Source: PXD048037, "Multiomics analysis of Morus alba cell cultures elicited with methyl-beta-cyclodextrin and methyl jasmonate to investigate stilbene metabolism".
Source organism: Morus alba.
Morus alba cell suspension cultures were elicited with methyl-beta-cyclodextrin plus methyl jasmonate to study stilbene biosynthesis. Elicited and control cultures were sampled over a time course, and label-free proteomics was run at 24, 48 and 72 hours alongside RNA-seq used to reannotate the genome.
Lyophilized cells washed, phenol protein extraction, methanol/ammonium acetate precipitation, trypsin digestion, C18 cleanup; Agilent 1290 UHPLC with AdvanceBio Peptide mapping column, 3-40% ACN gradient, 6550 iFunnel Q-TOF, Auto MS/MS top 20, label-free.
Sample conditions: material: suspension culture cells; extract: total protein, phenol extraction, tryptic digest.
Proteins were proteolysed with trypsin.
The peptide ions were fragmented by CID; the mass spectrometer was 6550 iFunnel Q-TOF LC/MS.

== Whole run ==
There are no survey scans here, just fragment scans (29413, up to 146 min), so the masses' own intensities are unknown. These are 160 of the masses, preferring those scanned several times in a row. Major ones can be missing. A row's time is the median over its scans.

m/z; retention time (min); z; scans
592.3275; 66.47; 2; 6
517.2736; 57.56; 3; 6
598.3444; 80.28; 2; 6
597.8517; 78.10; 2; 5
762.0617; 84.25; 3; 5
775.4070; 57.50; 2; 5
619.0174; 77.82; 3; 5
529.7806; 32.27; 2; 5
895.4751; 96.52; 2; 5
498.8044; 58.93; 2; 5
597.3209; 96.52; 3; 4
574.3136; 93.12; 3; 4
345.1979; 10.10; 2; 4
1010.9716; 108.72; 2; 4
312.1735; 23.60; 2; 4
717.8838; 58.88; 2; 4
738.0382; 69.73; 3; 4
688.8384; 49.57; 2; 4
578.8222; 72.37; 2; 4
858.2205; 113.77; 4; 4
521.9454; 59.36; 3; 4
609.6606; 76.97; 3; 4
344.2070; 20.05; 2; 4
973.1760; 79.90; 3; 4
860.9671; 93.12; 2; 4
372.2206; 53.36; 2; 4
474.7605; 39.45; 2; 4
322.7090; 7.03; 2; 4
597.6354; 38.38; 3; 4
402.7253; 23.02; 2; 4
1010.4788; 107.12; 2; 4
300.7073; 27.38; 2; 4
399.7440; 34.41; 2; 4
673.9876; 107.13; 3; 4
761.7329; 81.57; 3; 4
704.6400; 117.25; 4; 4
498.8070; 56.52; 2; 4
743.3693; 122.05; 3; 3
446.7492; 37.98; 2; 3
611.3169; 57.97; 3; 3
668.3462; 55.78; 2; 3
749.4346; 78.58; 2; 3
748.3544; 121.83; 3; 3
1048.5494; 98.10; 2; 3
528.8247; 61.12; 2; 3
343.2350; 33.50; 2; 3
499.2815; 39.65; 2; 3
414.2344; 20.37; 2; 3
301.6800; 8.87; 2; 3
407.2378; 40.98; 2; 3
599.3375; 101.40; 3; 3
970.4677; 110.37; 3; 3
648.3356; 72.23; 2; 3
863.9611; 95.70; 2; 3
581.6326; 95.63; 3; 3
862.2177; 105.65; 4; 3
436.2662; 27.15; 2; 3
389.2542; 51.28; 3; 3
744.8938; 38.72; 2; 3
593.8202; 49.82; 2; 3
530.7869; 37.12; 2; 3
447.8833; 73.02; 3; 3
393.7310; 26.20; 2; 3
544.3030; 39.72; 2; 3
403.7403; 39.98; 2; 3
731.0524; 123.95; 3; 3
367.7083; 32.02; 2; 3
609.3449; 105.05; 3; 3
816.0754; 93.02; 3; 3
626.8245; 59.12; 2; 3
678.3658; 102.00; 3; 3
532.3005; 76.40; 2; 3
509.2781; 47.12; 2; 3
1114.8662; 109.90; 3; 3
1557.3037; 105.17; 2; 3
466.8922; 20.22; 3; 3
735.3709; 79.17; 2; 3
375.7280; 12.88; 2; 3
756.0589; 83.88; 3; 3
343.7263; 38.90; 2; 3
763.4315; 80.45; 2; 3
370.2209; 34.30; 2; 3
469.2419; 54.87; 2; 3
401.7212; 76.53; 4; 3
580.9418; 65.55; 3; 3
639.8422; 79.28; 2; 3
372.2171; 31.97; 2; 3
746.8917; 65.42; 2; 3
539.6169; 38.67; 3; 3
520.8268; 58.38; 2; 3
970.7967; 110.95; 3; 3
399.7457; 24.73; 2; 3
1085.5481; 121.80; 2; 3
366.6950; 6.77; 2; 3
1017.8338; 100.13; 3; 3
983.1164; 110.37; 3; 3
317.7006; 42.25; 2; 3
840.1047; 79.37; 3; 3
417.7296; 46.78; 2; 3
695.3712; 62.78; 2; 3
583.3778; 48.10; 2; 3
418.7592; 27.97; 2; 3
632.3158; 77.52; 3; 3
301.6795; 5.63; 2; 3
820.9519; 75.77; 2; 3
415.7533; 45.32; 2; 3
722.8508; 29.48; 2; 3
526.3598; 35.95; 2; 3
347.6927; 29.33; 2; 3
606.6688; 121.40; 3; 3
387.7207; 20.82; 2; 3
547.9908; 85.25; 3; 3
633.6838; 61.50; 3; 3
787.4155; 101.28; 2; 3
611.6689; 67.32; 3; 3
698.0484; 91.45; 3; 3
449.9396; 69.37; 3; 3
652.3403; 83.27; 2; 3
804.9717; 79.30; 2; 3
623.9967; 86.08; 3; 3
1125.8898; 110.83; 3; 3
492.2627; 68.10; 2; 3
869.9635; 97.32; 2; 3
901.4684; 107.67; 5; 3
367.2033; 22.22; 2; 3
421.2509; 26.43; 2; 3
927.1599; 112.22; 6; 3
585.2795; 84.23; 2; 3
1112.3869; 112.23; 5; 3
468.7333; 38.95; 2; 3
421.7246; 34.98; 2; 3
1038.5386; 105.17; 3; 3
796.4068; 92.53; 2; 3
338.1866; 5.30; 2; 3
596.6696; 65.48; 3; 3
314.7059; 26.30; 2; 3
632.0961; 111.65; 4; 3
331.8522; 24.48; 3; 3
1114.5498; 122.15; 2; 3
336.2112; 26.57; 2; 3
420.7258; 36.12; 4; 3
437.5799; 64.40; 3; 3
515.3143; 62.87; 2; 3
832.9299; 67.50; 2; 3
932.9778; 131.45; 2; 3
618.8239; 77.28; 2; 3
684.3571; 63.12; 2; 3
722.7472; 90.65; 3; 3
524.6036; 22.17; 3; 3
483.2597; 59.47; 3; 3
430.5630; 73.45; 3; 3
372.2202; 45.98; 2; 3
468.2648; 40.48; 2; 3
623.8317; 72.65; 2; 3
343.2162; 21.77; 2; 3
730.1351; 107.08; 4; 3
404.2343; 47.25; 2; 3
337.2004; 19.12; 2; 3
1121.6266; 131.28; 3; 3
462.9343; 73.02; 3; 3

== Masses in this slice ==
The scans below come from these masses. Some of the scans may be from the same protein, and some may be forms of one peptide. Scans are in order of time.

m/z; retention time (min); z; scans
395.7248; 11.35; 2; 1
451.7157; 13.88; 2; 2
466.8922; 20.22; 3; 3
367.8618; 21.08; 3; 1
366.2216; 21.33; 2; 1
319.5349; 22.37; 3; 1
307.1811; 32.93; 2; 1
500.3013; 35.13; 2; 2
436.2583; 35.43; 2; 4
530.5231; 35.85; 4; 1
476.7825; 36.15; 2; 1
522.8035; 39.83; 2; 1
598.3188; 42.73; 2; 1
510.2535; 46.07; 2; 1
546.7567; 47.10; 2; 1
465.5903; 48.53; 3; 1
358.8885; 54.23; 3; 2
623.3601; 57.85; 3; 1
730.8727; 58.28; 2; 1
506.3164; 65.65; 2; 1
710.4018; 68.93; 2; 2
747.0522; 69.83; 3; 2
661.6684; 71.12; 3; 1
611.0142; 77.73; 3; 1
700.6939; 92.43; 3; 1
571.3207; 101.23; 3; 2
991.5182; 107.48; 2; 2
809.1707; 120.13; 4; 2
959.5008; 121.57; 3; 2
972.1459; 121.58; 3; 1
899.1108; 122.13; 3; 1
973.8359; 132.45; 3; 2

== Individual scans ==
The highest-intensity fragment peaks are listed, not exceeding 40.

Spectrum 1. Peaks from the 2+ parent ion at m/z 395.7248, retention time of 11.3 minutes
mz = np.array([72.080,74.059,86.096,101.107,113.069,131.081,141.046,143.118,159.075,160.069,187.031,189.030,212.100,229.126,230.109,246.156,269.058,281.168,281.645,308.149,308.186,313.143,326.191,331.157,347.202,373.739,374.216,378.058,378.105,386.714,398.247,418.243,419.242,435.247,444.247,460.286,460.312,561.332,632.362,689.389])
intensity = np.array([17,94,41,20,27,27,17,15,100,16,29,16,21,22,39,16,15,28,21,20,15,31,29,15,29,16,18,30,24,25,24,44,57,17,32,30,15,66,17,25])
Likeliest peptide: TGATITAR (confident)
Protein: Wound-induced protein WIN2 (L484_024573, W9RQV4, Morus notabilis)
Matched peaks: 246.156 [y2] | 347.202 [y3] | 460.286 [y4] | 561.332 [y5] | 281.168 [y5(2+)] | 632.362 [y6] | 689.389 [y7] | 159.075 [b2] | 230.109 [b3] | 331.157 [b4] | 444.247 [b5] | 229.126 [y2-17] | 212.100 [b3-18] | 313.143 [b4-18] | 74.059 [a1] | 131.081 [a2] | 386.714 [p-18(2+)] | 86.096 [imm. L/I]

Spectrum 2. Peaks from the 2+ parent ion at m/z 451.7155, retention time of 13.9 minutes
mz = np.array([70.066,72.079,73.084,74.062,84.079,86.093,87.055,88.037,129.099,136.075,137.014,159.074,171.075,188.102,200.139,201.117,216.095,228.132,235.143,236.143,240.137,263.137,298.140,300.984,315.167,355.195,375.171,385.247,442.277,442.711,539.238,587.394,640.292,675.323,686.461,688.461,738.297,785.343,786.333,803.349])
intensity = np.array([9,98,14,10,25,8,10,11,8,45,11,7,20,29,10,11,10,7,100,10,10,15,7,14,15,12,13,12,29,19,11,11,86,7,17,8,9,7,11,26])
Likeliest peptide: VYTYNDK (fairly confident)
Protein: Epidermis-specific secreted glycoprotein EP1 (L484_018658, W9S9U6, Morus notabilis)
Matched peaks: 539.238 [y4] | 640.292 [y5] | 803.349 [y6] | 263.137 [b2] | 785.343 [y6-18] | 786.333 [y6-17] | 738.297 [b6-18] | 235.143 [a2] | 442.711 [p-18(2+)] | 72.079 [imm. V] | 84.079 [imm. K-17] | 87.055 [imm. N] | 136.075 [imm. Y] | 73.084 [imm. V M+1]

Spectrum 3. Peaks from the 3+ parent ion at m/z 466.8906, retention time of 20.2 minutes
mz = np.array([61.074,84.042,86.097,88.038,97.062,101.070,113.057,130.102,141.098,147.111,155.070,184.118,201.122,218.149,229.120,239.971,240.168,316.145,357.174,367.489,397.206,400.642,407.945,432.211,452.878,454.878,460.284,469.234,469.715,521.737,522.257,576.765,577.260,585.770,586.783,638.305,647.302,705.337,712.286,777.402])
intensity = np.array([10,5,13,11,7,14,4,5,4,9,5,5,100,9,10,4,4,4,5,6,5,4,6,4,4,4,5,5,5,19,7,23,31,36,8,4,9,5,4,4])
Likeliest peptide: DIQSQHDDLEAK (fairly confident)
Protein: DNA repair protein recA-3-like protein (L484_027294, W9QJR4, Morus notabilis)
Matched peaks: 147.111 [y1] | 218.149 [y2] | 460.284 [y4] | 521.737 [y9(2+)] | 585.770 [y10(2+)] | 229.120 [b2] | 357.174 [b3] | 469.715 [y8-17(2+)] | 576.765 [y10-18(2+)] | 577.260 [y10-17(2+)] | 88.038 [a1] | 201.122 [a2] | 86.097 [imm. L/I] | 101.070 [imm. Q]

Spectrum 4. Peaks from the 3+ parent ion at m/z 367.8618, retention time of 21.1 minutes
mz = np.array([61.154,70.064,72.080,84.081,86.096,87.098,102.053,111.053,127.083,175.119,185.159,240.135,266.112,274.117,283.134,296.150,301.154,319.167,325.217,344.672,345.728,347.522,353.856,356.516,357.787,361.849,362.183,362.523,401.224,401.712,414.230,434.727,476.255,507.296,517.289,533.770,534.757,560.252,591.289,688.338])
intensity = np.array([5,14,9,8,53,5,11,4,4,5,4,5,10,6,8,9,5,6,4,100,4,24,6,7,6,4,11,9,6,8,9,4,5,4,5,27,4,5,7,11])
Likeliest peptide: EK(+43.01)LPGYHSK (tentative); (+43.01)-EKLPGYHSK (doubtful)
Protein: Dehydrin ERD10 (L484_011671, W9RF95, Morus notabilis), if the peptide is right
Matched peaks for the leading candidate: 591.289 [y5] | 296.150 [y5(2+)] | 688.338 [y6] | 344.672 [y6(2+)] | 401.224 [y7(2+)] | 301.154 [b2] | 414.230 [b3] | 434.727 [b7(2+)] | 362.183 [p-17(3+)] | 70.064 [imm. P] | 84.081 [imm. K-17] | 86.096 [imm. L/I] | 87.098 [imm. L/I M+1]

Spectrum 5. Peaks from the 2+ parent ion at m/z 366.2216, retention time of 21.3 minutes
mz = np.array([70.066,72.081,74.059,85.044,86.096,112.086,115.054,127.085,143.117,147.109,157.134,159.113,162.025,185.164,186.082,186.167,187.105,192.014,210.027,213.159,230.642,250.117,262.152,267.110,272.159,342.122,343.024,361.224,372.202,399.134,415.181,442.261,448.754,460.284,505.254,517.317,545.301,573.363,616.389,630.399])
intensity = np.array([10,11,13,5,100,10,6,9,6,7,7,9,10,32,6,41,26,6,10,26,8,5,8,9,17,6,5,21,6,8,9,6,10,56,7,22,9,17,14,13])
Likeliest peptide: TGIVVSR (fairly confident)
Protein: 2,3-bisphosphoglycerate-independent phosphoglycerate mutase 1 (L484_009684, W9S310, Morus notabilis)
Matched peaks: 262.152 [y2] | 361.224 [y3] | 460.284 [y4] | 573.363 [y5] | 630.399 [y6] | 272.159 [b3] | 74.059 [a1] | 185.164 [int. IV-28] | 213.159 [int. IV] | 72.081 [imm. V] | 86.096 [imm. L/I] | 112.086 [imm. R-17]

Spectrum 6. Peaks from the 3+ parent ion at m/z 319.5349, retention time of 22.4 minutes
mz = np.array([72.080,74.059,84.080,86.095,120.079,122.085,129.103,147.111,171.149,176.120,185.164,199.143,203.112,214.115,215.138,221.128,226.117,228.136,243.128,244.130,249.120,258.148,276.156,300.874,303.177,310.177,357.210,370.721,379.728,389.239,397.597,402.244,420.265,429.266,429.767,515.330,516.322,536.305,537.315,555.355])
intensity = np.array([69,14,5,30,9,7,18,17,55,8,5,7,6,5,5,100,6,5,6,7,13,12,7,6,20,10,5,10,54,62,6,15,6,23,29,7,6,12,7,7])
Likeliest peptide: VVDKLVGAR (confident)
Protein: Thioredoxin H-type 1 (L484_021898, W9S3Z3, Morus notabilis)
Matched peaks: 303.177 [y3] | 402.244 [y4] | 515.330 [y5] | 379.728 [y7(2+)] | 429.266 [y8(2+)] | 199.143 [b2] | 555.355 [b5] | 370.721 [y7-18(2+)] | 420.265 [y8-18(2+)] | 171.149 [a2] | 228.136 [int. VGA] | 244.130 [int. DK] | 357.210 [int. DKL] | 72.080 [imm. V] | 84.080 [imm. K-17] | 86.095 [imm. L/I]

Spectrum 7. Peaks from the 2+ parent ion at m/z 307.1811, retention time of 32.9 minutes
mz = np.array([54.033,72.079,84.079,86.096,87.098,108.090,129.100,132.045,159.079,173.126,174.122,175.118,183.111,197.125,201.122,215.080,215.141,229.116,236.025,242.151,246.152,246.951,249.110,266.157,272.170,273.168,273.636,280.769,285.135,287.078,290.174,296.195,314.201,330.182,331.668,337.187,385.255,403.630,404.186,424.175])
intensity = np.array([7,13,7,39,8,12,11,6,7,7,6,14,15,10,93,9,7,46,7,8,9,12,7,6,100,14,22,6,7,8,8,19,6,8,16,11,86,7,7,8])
Likeliest peptide: unassigned

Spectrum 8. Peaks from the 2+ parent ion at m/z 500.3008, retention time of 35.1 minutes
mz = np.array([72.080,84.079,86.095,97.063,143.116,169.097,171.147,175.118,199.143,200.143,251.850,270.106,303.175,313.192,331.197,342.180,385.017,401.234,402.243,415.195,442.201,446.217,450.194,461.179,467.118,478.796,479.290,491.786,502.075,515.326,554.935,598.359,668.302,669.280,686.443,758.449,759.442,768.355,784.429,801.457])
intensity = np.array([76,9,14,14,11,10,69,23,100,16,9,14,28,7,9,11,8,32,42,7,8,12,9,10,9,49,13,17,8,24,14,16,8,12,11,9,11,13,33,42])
Compared with scan 6, the neutral mass is about 43.00 Da heavier. Shared peaks include scan 6's b2, y3, y4 and y5. Moved by the same mass, divided by the ion's charge: that scan's b5 to 598.359, y7(2+) to 401.234.
Likeliest peptide: VVDK(+43.01)LVGAR (fairly confident)
Protein: Thioredoxin H-type 1 (L484_021898, W9S3Z3, Morus notabilis)
Matched peaks: 175.118 [y1] | 303.175 [y3] | 402.243 [y4] | 515.326 [y5] | 686.443 [y6] | 801.457 [y7] | 401.234 [y7(2+)] | 199.143 [b2] | 598.359 [b5] | 784.429 [y7-17] | 171.147 [a2] | 491.786 [p-17(2+)] | 72.080 [imm. V] | 86.095 [imm. L/I]

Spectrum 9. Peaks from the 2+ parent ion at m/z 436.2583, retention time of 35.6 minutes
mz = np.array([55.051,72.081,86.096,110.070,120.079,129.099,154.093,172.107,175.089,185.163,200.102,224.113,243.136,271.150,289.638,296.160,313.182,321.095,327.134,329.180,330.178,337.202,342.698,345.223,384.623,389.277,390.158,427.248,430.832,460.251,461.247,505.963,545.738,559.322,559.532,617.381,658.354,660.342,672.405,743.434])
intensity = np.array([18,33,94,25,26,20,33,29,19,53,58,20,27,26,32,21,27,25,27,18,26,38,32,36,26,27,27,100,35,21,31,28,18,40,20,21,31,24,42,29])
Likeliest peptide: QAIVDGLR (leaning)
Protein: Hypersensitive-induced response protein 1 (L484_001032, W9S324, Morus notabilis), if the peptide is right
Matched peaks: 345.223 [y3] | 460.251 [y4] | 559.322 [y5] | 672.405 [y6] | 743.434 [y7] | 200.102 [b2] | 313.182 [b3] | 296.160 [b3-17] | 172.107 [a2] | 427.248 [p-18(2+)] | 72.081 [imm. V] | 86.096 [imm. L/I]

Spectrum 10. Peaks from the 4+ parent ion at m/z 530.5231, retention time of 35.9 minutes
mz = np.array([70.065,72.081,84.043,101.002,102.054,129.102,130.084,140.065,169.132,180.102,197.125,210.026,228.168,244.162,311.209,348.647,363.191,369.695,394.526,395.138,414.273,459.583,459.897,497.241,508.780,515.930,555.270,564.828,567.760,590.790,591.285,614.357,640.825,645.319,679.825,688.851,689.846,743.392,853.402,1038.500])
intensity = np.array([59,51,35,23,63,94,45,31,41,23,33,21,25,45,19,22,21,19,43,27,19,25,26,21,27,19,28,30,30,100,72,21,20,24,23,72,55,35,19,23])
Likeliest peptide: VKVSEAQ(+0.98)PVAAYHHVEEPK (confident)
Protein: Dehydrin ERD10 (L484_011671, W9RF95, Morus notabilis)
Matched peaks: 244.162 [y2] | 369.695 [y6(2+)] | 1038.500 [y8] | 555.270 [y9(2+)] | 590.790 [y10(2+)] | 688.851 [y12(2+)] | 853.402 [y15(2+)] | 228.168 [b2] | 414.273 [b4] | 614.357 [b6] | 743.392 [b7] | 129.102 [y1-18] | 130.084 [y1-17] | 363.191 [b7-18(2+)] | 70.065 [imm. P] | 72.081 [imm. V] | 84.043 [imm. E-18] | 102.054 [imm. E]

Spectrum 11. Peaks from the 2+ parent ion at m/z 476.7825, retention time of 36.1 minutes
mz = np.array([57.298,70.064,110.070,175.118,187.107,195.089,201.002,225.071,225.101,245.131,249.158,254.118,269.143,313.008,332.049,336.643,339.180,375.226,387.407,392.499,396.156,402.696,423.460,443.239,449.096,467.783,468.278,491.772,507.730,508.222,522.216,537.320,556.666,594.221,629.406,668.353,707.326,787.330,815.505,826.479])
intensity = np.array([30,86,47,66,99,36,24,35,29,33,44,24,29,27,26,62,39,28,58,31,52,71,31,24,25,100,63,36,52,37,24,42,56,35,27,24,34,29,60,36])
Likeliest peptide: HSVLVLER (confident)
Protein: (R)-mandelonitrile lyase (L484_023038, W9RK52, Morus notabilis)
Matched peaks: 175.118 [y1] | 629.406 [y5] | 815.505 [y7] | 225.101 [b2] | 467.783 [p-18(2+)] | 468.278 [p-17(2+)] | 110.070 [imm. H]

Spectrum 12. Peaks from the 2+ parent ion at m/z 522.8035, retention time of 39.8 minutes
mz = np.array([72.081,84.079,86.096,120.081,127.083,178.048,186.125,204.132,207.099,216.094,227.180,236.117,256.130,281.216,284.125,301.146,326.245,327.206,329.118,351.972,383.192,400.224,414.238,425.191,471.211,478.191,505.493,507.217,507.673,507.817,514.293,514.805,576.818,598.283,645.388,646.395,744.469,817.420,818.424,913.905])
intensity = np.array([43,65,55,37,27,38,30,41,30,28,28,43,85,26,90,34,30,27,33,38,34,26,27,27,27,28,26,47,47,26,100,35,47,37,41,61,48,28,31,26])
Likeliest peptide: unassigned

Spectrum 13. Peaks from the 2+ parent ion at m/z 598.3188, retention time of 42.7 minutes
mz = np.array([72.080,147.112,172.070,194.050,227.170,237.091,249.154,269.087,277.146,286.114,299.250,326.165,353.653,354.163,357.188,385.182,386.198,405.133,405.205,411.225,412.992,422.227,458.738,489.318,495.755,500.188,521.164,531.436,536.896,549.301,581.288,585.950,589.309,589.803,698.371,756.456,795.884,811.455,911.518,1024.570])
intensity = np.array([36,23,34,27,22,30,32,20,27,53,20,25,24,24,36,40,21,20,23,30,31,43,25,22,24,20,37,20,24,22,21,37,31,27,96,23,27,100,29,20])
Likeliest peptide: GNNVLYISTSK (confident)
Protein: Sm domain-containing protein (L484_006497, W9SA12, Morus notabilis)
Matched peaks: 147.112 [y1] | 422.227 [y4] | 698.371 [y6] | 811.455 [y7] | 1024.570 [y9] | 172.070 [b2] | 286.114 [b3] | 385.182 [b4] | 269.087 [b3-17] | 357.188 [a4] | 589.309 [p-18(2+)] | 589.803 [p-17(2+)] | 72.080 [imm. V]

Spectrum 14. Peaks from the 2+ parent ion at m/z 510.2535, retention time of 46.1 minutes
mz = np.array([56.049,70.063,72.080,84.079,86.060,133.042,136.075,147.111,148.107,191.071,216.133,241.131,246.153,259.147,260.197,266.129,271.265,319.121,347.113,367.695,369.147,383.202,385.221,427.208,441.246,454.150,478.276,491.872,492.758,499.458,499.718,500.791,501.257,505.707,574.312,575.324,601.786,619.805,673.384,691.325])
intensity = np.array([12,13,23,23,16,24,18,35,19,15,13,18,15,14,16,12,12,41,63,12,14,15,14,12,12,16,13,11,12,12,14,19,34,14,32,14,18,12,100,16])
Likeliest peptide: C(+57.02)WVANELK (fairly confident)
Protein: Epidermis-specific secreted glycoprotein EP1 (L484_018658, W9S9U6, Morus notabilis)
Matched peaks: 147.111 [y1] | 260.197 [y2] | 574.312 [y5] | 673.384 [y6] | 347.113 [b2] | 133.042 [a1] | 319.121 [a2] | 72.080 [imm. V] | 84.079 [imm. K-17]

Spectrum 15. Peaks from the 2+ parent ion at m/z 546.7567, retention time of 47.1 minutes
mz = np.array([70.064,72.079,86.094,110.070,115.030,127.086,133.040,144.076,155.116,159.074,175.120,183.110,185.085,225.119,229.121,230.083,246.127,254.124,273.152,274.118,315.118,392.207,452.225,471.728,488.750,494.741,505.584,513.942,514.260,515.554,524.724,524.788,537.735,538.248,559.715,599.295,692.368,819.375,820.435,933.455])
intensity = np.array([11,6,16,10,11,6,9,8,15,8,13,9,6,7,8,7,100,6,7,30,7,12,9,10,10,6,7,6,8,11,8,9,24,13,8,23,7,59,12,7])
Likeliest peptide: C(+57.02)LGYFYNR (fairly confident)
Protein: a variant or close relative of Epidermis-specific secreted glycoprotein EP1 (L484_018658, W9S9U6, Morus notabilis)
Matched peaks: 175.120 [y1] | 452.225 [y3] | 599.295 [y4] | 819.375 [y6] | 274.118 [b2] | 246.127 [a2] | 537.735 [p-18(2+)] | 86.094 [imm. L/I]

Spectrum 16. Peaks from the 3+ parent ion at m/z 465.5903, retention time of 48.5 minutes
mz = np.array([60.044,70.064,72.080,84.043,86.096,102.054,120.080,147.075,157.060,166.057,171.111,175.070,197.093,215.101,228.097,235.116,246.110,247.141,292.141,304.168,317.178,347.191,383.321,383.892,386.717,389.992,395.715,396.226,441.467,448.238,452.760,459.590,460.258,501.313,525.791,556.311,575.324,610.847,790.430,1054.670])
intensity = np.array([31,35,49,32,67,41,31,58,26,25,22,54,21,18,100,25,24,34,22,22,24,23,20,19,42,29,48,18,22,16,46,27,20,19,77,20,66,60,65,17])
Likeliest peptide: SSAVFIPHGPGAVR (fairly confident)
Protein: Hypersensitive-induced response protein 1 (L484_001032, W9S324, Morus notabilis)
Matched peaks: 556.311 [y6] | 347.191 [y7(2+)] | 790.430 [y8] | 395.715 [y8(2+)] | 525.791 [y10(2+)] | 575.324 [y11(2+)] | 610.847 [y12(2+)] | 175.070 [b2] | 246.110 [b3] | 157.060 [b2-18] | 228.097 [b3-18] | 60.044 [a1] | 147.075 [a2] | 459.590 [p-18(3+)] | 171.111 [int. AV] | 235.116 [int. PH] | 247.141 [int. VF] | 70.064 [imm. P] | 72.080 [imm. V] | 86.096 [imm. L/I] | 120.080 [imm. F]

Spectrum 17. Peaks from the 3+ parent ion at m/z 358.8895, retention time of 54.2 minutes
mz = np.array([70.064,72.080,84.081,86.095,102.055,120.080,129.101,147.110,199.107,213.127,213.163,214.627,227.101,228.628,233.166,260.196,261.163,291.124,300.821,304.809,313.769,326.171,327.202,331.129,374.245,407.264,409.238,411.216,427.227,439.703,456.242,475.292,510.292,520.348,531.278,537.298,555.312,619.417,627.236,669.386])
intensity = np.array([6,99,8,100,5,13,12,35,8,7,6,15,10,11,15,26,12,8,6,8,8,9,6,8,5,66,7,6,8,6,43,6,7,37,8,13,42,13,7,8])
Likeliest peptide: KTPEVIFLK (confident)
Protein: Thioredoxin H-type 1 (L484_021898, W9S3Z3, Morus notabilis)
Matched peaks: 147.110 [y1] | 260.196 [y2] | 407.264 [y3] | 520.348 [y4] | 619.417 [y5] | 327.202 [b3] | 456.242 [b4] | 228.628 [b4(2+)] | 555.312 [b5] | 129.101 [y1-18] | 537.298 [b5-18] | 199.107 [int. TP] | 227.101 [int. PE] | 326.171 [int. PEV] | 374.245 [int. IFL] | 70.064 [imm. P] | 72.080 [imm. V] | 84.081 [imm. K-17] | 86.095 [imm. L/I] | 102.055 [imm. E] | 120.080 [imm. F]

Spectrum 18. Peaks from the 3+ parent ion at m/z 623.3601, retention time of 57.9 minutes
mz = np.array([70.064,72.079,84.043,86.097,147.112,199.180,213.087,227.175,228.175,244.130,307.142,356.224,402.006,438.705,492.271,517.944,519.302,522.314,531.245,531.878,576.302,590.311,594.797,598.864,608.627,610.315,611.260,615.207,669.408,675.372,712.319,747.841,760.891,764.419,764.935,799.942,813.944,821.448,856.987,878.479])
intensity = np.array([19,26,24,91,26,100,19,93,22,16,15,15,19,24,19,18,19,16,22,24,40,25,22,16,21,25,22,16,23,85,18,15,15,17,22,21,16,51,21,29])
Likeliest peptide: no confident match

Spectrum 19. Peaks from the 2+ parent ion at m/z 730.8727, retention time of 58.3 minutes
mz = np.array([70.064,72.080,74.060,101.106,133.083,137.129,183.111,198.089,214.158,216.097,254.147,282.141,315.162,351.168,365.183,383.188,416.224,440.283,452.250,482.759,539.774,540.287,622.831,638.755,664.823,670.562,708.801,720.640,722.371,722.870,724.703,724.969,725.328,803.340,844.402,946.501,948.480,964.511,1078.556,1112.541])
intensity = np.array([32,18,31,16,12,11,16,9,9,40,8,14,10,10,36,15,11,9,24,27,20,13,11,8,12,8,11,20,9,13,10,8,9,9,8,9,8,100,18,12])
Likeliest peptide: none found

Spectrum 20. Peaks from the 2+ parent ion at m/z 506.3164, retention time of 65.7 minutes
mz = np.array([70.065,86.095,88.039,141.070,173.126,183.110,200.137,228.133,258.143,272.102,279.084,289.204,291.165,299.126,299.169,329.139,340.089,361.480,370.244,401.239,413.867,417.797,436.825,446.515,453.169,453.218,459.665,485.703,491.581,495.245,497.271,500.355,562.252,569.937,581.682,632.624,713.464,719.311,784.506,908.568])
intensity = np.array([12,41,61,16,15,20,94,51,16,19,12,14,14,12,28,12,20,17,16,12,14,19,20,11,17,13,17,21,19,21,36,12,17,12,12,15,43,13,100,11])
Likeliest peptide: NIANVVLLR (fairly confident)
Protein: 2,3-bisphosphoglycerate-independent phosphoglycerate mutase 1 (L484_009684, W9S310, Morus notabilis)
Matched peaks: 500.355 [y4] | 713.464 [y6] | 784.506 [y7] | 228.133 [b2] | 299.169 [b3] | 200.137 [a2] | 86.095 [imm. L/I]

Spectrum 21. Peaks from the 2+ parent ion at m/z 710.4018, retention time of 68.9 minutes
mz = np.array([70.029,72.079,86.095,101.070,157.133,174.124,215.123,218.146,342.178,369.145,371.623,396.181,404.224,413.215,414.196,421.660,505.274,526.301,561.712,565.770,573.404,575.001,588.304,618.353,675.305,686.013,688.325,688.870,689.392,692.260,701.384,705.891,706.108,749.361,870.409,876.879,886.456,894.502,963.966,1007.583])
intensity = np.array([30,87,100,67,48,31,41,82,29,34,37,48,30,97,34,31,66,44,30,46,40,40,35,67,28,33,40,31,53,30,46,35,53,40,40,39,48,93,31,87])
Likeliest peptide: VNQAIYLLTTGAR (confident)
Protein: 40S ribosomal protein S5 (L484_012437, W9RQK6, Morus notabilis)
Matched peaks: 404.224 [y4] | 505.274 [y5] | 618.353 [y6] | 894.502 [y8] | 1007.583 [y9] | 342.178 [b3] | 413.215 [b4] | 526.301 [b5] | 396.181 [b4-17] | 72.079 [imm. V] | 86.095 [imm. L/I] | 101.070 [imm. Q]

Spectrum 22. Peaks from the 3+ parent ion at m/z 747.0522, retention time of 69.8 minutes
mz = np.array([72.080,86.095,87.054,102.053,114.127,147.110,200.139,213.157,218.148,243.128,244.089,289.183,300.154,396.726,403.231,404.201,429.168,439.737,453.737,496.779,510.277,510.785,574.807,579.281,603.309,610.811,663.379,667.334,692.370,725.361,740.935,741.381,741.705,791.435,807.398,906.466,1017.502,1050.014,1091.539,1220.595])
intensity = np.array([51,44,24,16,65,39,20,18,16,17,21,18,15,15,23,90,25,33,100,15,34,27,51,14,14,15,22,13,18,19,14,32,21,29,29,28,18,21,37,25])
Likeliest peptide: none found

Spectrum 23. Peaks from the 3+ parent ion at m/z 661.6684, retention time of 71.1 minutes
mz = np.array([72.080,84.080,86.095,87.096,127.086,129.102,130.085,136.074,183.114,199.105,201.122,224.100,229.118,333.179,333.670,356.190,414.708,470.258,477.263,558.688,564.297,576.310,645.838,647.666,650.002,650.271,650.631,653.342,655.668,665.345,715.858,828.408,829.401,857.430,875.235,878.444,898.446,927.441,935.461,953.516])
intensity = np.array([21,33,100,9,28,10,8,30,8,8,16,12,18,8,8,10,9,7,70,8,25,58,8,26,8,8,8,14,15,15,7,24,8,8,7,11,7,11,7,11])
Likeliest peptide: IDGVDHFLSK(+43.01)YTSGSSVK (tentative)
Protein: Epidermis-specific secreted glycoprotein EP1 (L484_018658, W9S9U6, Morus notabilis), if the peptide is right
Matched peaks: 477.263 [y5] | 564.297 [y6] | 665.345 [y7] | 333.179 [y7(2+)] | 828.408 [y8] | 414.708 [y8(2+)] | 229.118 [b2] | 129.102 [y1-18] | 130.085 [y1-17] | 201.122 [a2] | 72.080 [imm. V] | 84.080 [imm. K-17] | 86.095 [imm. L/I] | 136.074 [imm. Y]

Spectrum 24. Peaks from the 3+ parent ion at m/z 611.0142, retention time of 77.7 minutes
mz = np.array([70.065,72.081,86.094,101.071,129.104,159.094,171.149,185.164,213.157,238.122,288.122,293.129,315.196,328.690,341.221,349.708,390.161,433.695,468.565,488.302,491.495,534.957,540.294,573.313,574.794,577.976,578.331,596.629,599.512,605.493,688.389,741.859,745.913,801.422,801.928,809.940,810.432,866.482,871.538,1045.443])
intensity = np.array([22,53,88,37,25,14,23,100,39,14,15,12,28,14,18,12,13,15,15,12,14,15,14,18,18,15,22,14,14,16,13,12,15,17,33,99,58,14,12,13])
Likeliest peptide: VLQDGWLHGAAVLGVPAK (fairly confident)
Protein: 2-C-methyl-D-erythritol 4-phosphate cytidylyltransferase, chloroplastic (MCT, A0A1D8KVV6, Morus alba)
Matched peaks: 688.389 [y14(2+)] | 745.913 [y15(2+)] | 809.940 [y16(2+)] | 540.294 [y16(3+)] | 866.482 [y17(2+)] | 213.157 [b2] | 341.221 [b3] | 574.794 [b11(2+)] | 129.104 [y1-18] | 801.422 [y16-17(2+)] | 185.164 [a2] | 70.065 [imm. P] | 72.081 [imm. V] | 86.094 [imm. L/I] | 101.071 [imm. Q] | 159.094 [imm. W] | 801.928 [y16-17(2+) M+1]

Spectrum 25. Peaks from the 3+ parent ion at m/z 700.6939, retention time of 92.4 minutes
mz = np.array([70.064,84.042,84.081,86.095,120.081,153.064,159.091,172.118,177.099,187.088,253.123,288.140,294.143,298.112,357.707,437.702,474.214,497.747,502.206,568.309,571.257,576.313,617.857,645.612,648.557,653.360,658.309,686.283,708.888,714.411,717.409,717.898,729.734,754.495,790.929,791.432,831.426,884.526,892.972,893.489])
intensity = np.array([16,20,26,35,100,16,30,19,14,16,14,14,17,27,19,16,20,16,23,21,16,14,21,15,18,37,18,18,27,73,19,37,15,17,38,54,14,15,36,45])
Likeliest peptide: EWGFFQAVNHGIPTEVIR (fairly confident)
Protein: Flavonol synthase/flavanone 3-hydroxylase (L484_023742, W9QQT0, Morus notabilis)
Matched peaks: 714.411 [y6] | 357.707 [y6(2+)] | 884.526 [y8] | 568.309 [y10(2+)] | 617.857 [y11(2+)] | 653.360 [y12(2+)] | 717.409 [y13(2+)] | 790.929 [y14(2+)] | 892.972 [y16(2+)] | 708.888 [y13-17(2+)] | 502.206 [b4-18] | 288.140 [a2] | 70.064 [imm. P] | 86.095 [imm. L/I] | 120.081 [imm. F] | 159.091 [imm. W] | 791.432 [y14(2+) M+1]

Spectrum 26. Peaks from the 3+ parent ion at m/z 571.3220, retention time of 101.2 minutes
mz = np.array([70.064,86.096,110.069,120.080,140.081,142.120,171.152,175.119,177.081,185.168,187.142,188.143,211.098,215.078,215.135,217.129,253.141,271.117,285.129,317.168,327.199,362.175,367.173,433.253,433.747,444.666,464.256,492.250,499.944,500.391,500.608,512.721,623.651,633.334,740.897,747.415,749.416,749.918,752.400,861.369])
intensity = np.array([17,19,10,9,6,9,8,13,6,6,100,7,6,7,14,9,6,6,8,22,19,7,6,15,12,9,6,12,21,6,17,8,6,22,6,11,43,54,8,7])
Likeliest peptide: TLPSGIHFLIPFVDR (tentative)
Protein: Band 7 domain-containing protein (L484_001583, W9QC73, Morus notabilis), if the peptide is right
Matched peaks: 175.119 [y1] | 633.334 [y5] | 317.168 [y5(2+)] | 749.416 [y13(2+)] | 499.944 [y13(3+)] | 215.135 [b2] | 740.897 [y13-17(2+)] | 187.142 [a2] | 70.064 [imm. P] | 86.096 [imm. L/I] | 110.069 [imm. H] | 120.080 [imm. F] | 188.143 [a2 M+1] | 749.918 [y13(2+) M+1]

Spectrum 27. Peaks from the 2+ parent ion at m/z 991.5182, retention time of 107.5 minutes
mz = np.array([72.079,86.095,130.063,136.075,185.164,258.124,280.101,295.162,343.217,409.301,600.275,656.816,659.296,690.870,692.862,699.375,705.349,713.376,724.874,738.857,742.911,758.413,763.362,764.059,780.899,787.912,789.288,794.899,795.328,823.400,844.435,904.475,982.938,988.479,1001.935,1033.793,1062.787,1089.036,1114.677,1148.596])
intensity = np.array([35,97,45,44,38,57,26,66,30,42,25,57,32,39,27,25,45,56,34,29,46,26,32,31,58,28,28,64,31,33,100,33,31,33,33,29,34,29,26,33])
Likeliest peptide: no peptide assigned

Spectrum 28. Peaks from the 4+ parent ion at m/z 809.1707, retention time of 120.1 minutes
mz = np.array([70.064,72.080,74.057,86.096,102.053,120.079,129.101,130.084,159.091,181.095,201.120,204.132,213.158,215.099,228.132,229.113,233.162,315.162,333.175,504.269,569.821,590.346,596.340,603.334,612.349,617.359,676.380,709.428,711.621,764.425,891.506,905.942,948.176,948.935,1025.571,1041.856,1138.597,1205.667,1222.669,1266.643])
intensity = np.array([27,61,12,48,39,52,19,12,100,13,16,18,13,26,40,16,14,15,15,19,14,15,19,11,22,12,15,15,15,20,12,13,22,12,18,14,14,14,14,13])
Likeliest peptide: VDVDELKPVAAEWEVEAMPTFLFLK(+43.01)EGK (tentative)
Protein: Thioredoxin H-type 1 (L484_021898, W9S3Z3, Morus notabilis), if the peptide is right
Matched peaks: 204.132 [y2] | 333.175 [y3] | 504.269 [y4] | 617.359 [y5] | 764.425 [y6] | 1222.669 [y10] | 215.099 [b2] | 1266.643 [b12] | 129.101 [y1-18] | 130.084 [y1-17] | 315.162 [y3-18] | 1205.667 [y10-17] | 603.334 [y10-17(2+)] | 70.064 [imm. P] | 72.080 [imm. V] | 86.096 [imm. L/I] | 102.053 [imm. E] | 120.079 [imm. F] | 159.091 [imm. W]

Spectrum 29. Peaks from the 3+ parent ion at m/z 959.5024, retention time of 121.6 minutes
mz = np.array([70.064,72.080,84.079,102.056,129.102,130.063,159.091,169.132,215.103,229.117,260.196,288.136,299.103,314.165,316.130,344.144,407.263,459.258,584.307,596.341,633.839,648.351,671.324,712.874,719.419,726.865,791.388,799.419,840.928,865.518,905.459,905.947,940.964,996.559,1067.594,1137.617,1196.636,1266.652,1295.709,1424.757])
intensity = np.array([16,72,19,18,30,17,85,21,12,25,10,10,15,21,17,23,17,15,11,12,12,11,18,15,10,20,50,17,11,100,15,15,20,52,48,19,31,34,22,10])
Likeliest peptide: VDVDELKPVAAEWEVEAMPTFLFLK (confident)
Protein: Thioredoxin H-type 1 (L484_021898, W9S3Z3, Morus notabilis)
Matched peaks: 260.196 [y2] | 407.263 [y3] | 865.518 [y7] | 996.559 [y8] | 1067.594 [y9] | 1196.636 [y10] | 1295.709 [y11] | 648.351 [y11(2+)] | 1424.757 [y12] | 712.874 [y12(2+)] | 905.947 [y15(2+)] | 215.103 [b2] | 671.324 [b6] | 799.419 [b7] | 1137.617 [b11] | 1266.652 [b12] | 633.839 [b12(2+)] | 726.865 [b13(2+)] | 791.388 [b14(2+)] | 840.928 [b15(2+)] | 905.459 [b16(2+)] | 940.964 [b17(2+)] | 129.102 [y1-18] | 229.117 [int. EV] | 288.136 [int. EW-28] | 316.130 [int. EW] | 344.144 [int. VDE] | 459.258 [int. PTFL] | 70.064 [imm. P] | 72.080 [imm. V] | 84.079 [imm. K-17] | 102.056 [imm. E] | 159.091 [imm. W]

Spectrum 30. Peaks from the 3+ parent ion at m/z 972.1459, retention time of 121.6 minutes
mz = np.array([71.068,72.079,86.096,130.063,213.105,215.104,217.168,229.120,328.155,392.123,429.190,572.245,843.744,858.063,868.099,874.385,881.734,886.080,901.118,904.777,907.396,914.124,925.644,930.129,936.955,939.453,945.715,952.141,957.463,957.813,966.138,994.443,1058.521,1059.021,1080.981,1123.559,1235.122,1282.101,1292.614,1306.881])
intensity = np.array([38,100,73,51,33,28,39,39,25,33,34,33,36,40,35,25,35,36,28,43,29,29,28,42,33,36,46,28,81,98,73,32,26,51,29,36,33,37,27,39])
Likeliest peptide: none found

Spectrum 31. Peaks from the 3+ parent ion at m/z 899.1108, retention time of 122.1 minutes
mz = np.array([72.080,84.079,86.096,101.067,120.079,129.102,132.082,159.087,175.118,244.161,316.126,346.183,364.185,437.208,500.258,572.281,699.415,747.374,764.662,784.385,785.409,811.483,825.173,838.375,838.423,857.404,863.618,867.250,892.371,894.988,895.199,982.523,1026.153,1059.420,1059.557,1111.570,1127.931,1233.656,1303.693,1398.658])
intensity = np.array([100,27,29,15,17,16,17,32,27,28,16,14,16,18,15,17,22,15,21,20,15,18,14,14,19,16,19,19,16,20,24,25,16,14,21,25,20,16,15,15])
Likeliest peptide: VYTYNDKVDTQAWEVVFSIFDR (fairly confident)
Protein: Epidermis-specific secreted glycoprotein EP1 (L484_018658, W9S9U6, Morus notabilis)
Matched peaks: 175.118 [y1] | 437.208 [y3] | 784.385 [y6] | 982.523 [y8] | 1111.570 [y9] | 364.185 [b3] | 1398.658 [b12] | 857.404 [b14(2+)] | 346.183 [b3-18] | 72.080 [imm. V] | 84.079 [imm. K-17] | 86.096 [imm. L/I] | 120.079 [imm. F]

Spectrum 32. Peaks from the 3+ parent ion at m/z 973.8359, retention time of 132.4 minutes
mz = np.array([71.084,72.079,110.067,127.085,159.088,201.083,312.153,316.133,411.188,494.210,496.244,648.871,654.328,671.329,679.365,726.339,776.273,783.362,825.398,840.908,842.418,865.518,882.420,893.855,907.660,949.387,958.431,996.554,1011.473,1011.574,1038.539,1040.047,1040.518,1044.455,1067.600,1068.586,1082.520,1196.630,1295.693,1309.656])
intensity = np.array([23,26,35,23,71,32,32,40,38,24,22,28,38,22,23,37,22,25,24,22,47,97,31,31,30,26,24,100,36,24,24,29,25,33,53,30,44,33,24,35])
Likeliest peptide: VDVDELK(+43.01)PVAAEWEVEAMPTFLFLK (tentative)
Protein: Thioredoxin H-type 1 (L484_021898, W9S3Z3, Morus notabilis), if the peptide is right
Matched peaks: 865.518 [y7] | 996.554 [y8] | 1067.600 [y9] | 1196.630 [y10] | 1295.693 [y11] | 671.329 [b6] | 842.418 [b7] | 1038.539 [b9] | 1309.656 [b12] | 411.188 [b4-18] | 825.398 [b7-17] | 72.079 [imm. V]

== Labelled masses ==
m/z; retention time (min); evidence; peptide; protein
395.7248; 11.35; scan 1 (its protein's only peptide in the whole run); TGATITAR; Wound-induced protein WIN2 (W9RQV4) (rests on one peptide)
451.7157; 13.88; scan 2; VYTYNDK; Epidermis-specific secreted glycoprotein EP1 (W9S9U6)
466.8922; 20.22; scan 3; DIQSQHDDLEAK; DNA repair protein recA-3-like protein (W9QJR4)
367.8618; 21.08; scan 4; EK(+43.01)LPGYHSK (uncertain); Dehydrin ERD10 (W9RF95), if the peptide is right
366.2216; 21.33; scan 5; TGIVVSR; 2,3-bisphosphoglycerate-independent phosphoglycerate mutase 1 (W9S310)
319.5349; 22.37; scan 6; VVDKLVGAR; Thioredoxin H-type 1 (W9S3Z3)
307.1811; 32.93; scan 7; unknown; -
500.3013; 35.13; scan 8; VVDK(+43.01)LVGAR; Thioredoxin H-type 1 (W9S3Z3)
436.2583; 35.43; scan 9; QAIVDGLR (uncertain); Hypersensitive-induced response protein 1 (W9S324), if the peptide is right
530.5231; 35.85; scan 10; VKVSEAQ(+0.98)PVAAYHHVEEPK; Dehydrin ERD10 (W9RF95)
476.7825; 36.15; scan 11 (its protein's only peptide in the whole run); HSVLVLER; (R)-mandelonitrile lyase (W9RK52) (rests on one peptide)
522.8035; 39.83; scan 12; unknown; -
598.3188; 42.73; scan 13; GNNVLYISTSK; Sm domain-containing protein (W9SA12)
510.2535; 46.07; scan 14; C(+57.02)WVANELK; Epidermis-specific secreted glycoprotein EP1 (W9S9U6)
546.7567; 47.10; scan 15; C(+57.02)LGYFYNR; a variant or close relative of Epidermis-specific secreted glycoprotein EP1 (W9S9U6)
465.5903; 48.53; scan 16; SSAVFIPHGPGAVR; Hypersensitive-induced response protein 1 (W9S324)
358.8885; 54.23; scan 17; KTPEVIFLK; Thioredoxin H-type 1 (W9S3Z3)
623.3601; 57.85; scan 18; unknown; -
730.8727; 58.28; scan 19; unknown; -
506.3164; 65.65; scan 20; NIANVVLLR; 2,3-bisphosphoglycerate-independent phosphoglycerate mutase 1 (W9S310)
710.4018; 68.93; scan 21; VNQAIYLLTTGAR; 40S ribosomal protein S5 (W9RQK6)
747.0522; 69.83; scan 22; unknown; -
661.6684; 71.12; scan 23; IDGVDHFLSK(+43.01)YTSGSSVK (only a guess); Epidermis-specific secreted glycoprotein EP1 (W9S9U6), if the peptide is right
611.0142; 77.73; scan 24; VLQDGWLHGAAVLGVPAK; MCT
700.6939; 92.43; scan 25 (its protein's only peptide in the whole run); EWGFFQAVNHGIPTEVIR; Flavonol synthase/flavanone 3-hydroxylase (W9QQT0) (rests on one peptide)
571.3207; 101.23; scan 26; TLPSGIHFLIPFVDR (uncertain); Band 7 domain-containing protein (W9QC73), if the peptide is right
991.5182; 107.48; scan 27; unknown; -
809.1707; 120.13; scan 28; VDVDELKPVAAEWEVEAMPTFLFLK(+43.01)EGK (only a guess); Thioredoxin H-type 1 (W9S3Z3), if the peptide is right
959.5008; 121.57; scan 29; VDVDELKPVAAEWEVEAMPTFLFLK; Thioredoxin H-type 1 (W9S3Z3)
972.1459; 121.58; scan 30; unknown; -
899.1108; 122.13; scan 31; VYTYNDKVDTQAWEVVFSIFDR; Epidermis-specific secreted glycoprotein EP1 (W9S9U6)
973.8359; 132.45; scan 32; VDVDELK(+43.01)PVAAEWEVEAMPTFLFLK (only a guess); Thioredoxin H-type 1 (W9S3Z3), if the peptide is right

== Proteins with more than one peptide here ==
- Scans 2, 14, 15 and 31: 4 peptides of Epidermis-specific secreted glycoprotein EP1 (L484_018658, W9S9U6, Morus notabilis) or of its close relatives. Scan 23 may belong here too.
- Scans 5 and 20: 2 peptides of 2,3-bisphosphoglycerate-independent phosphoglycerate mutase 1 (L484_009684, W9S310, Morus notabilis). These scans cover residues 113-119 and 229-237 of its 494 residues.
- Scans 6, 8, 17 and 29: 3 peptides of Thioredoxin H-type 1 (L484_021898, W9S3Z3, Morus notabilis). These scans cover residues 114-147 and 151-159 of its 174 residues. Scans 28 and 32 may belong here too.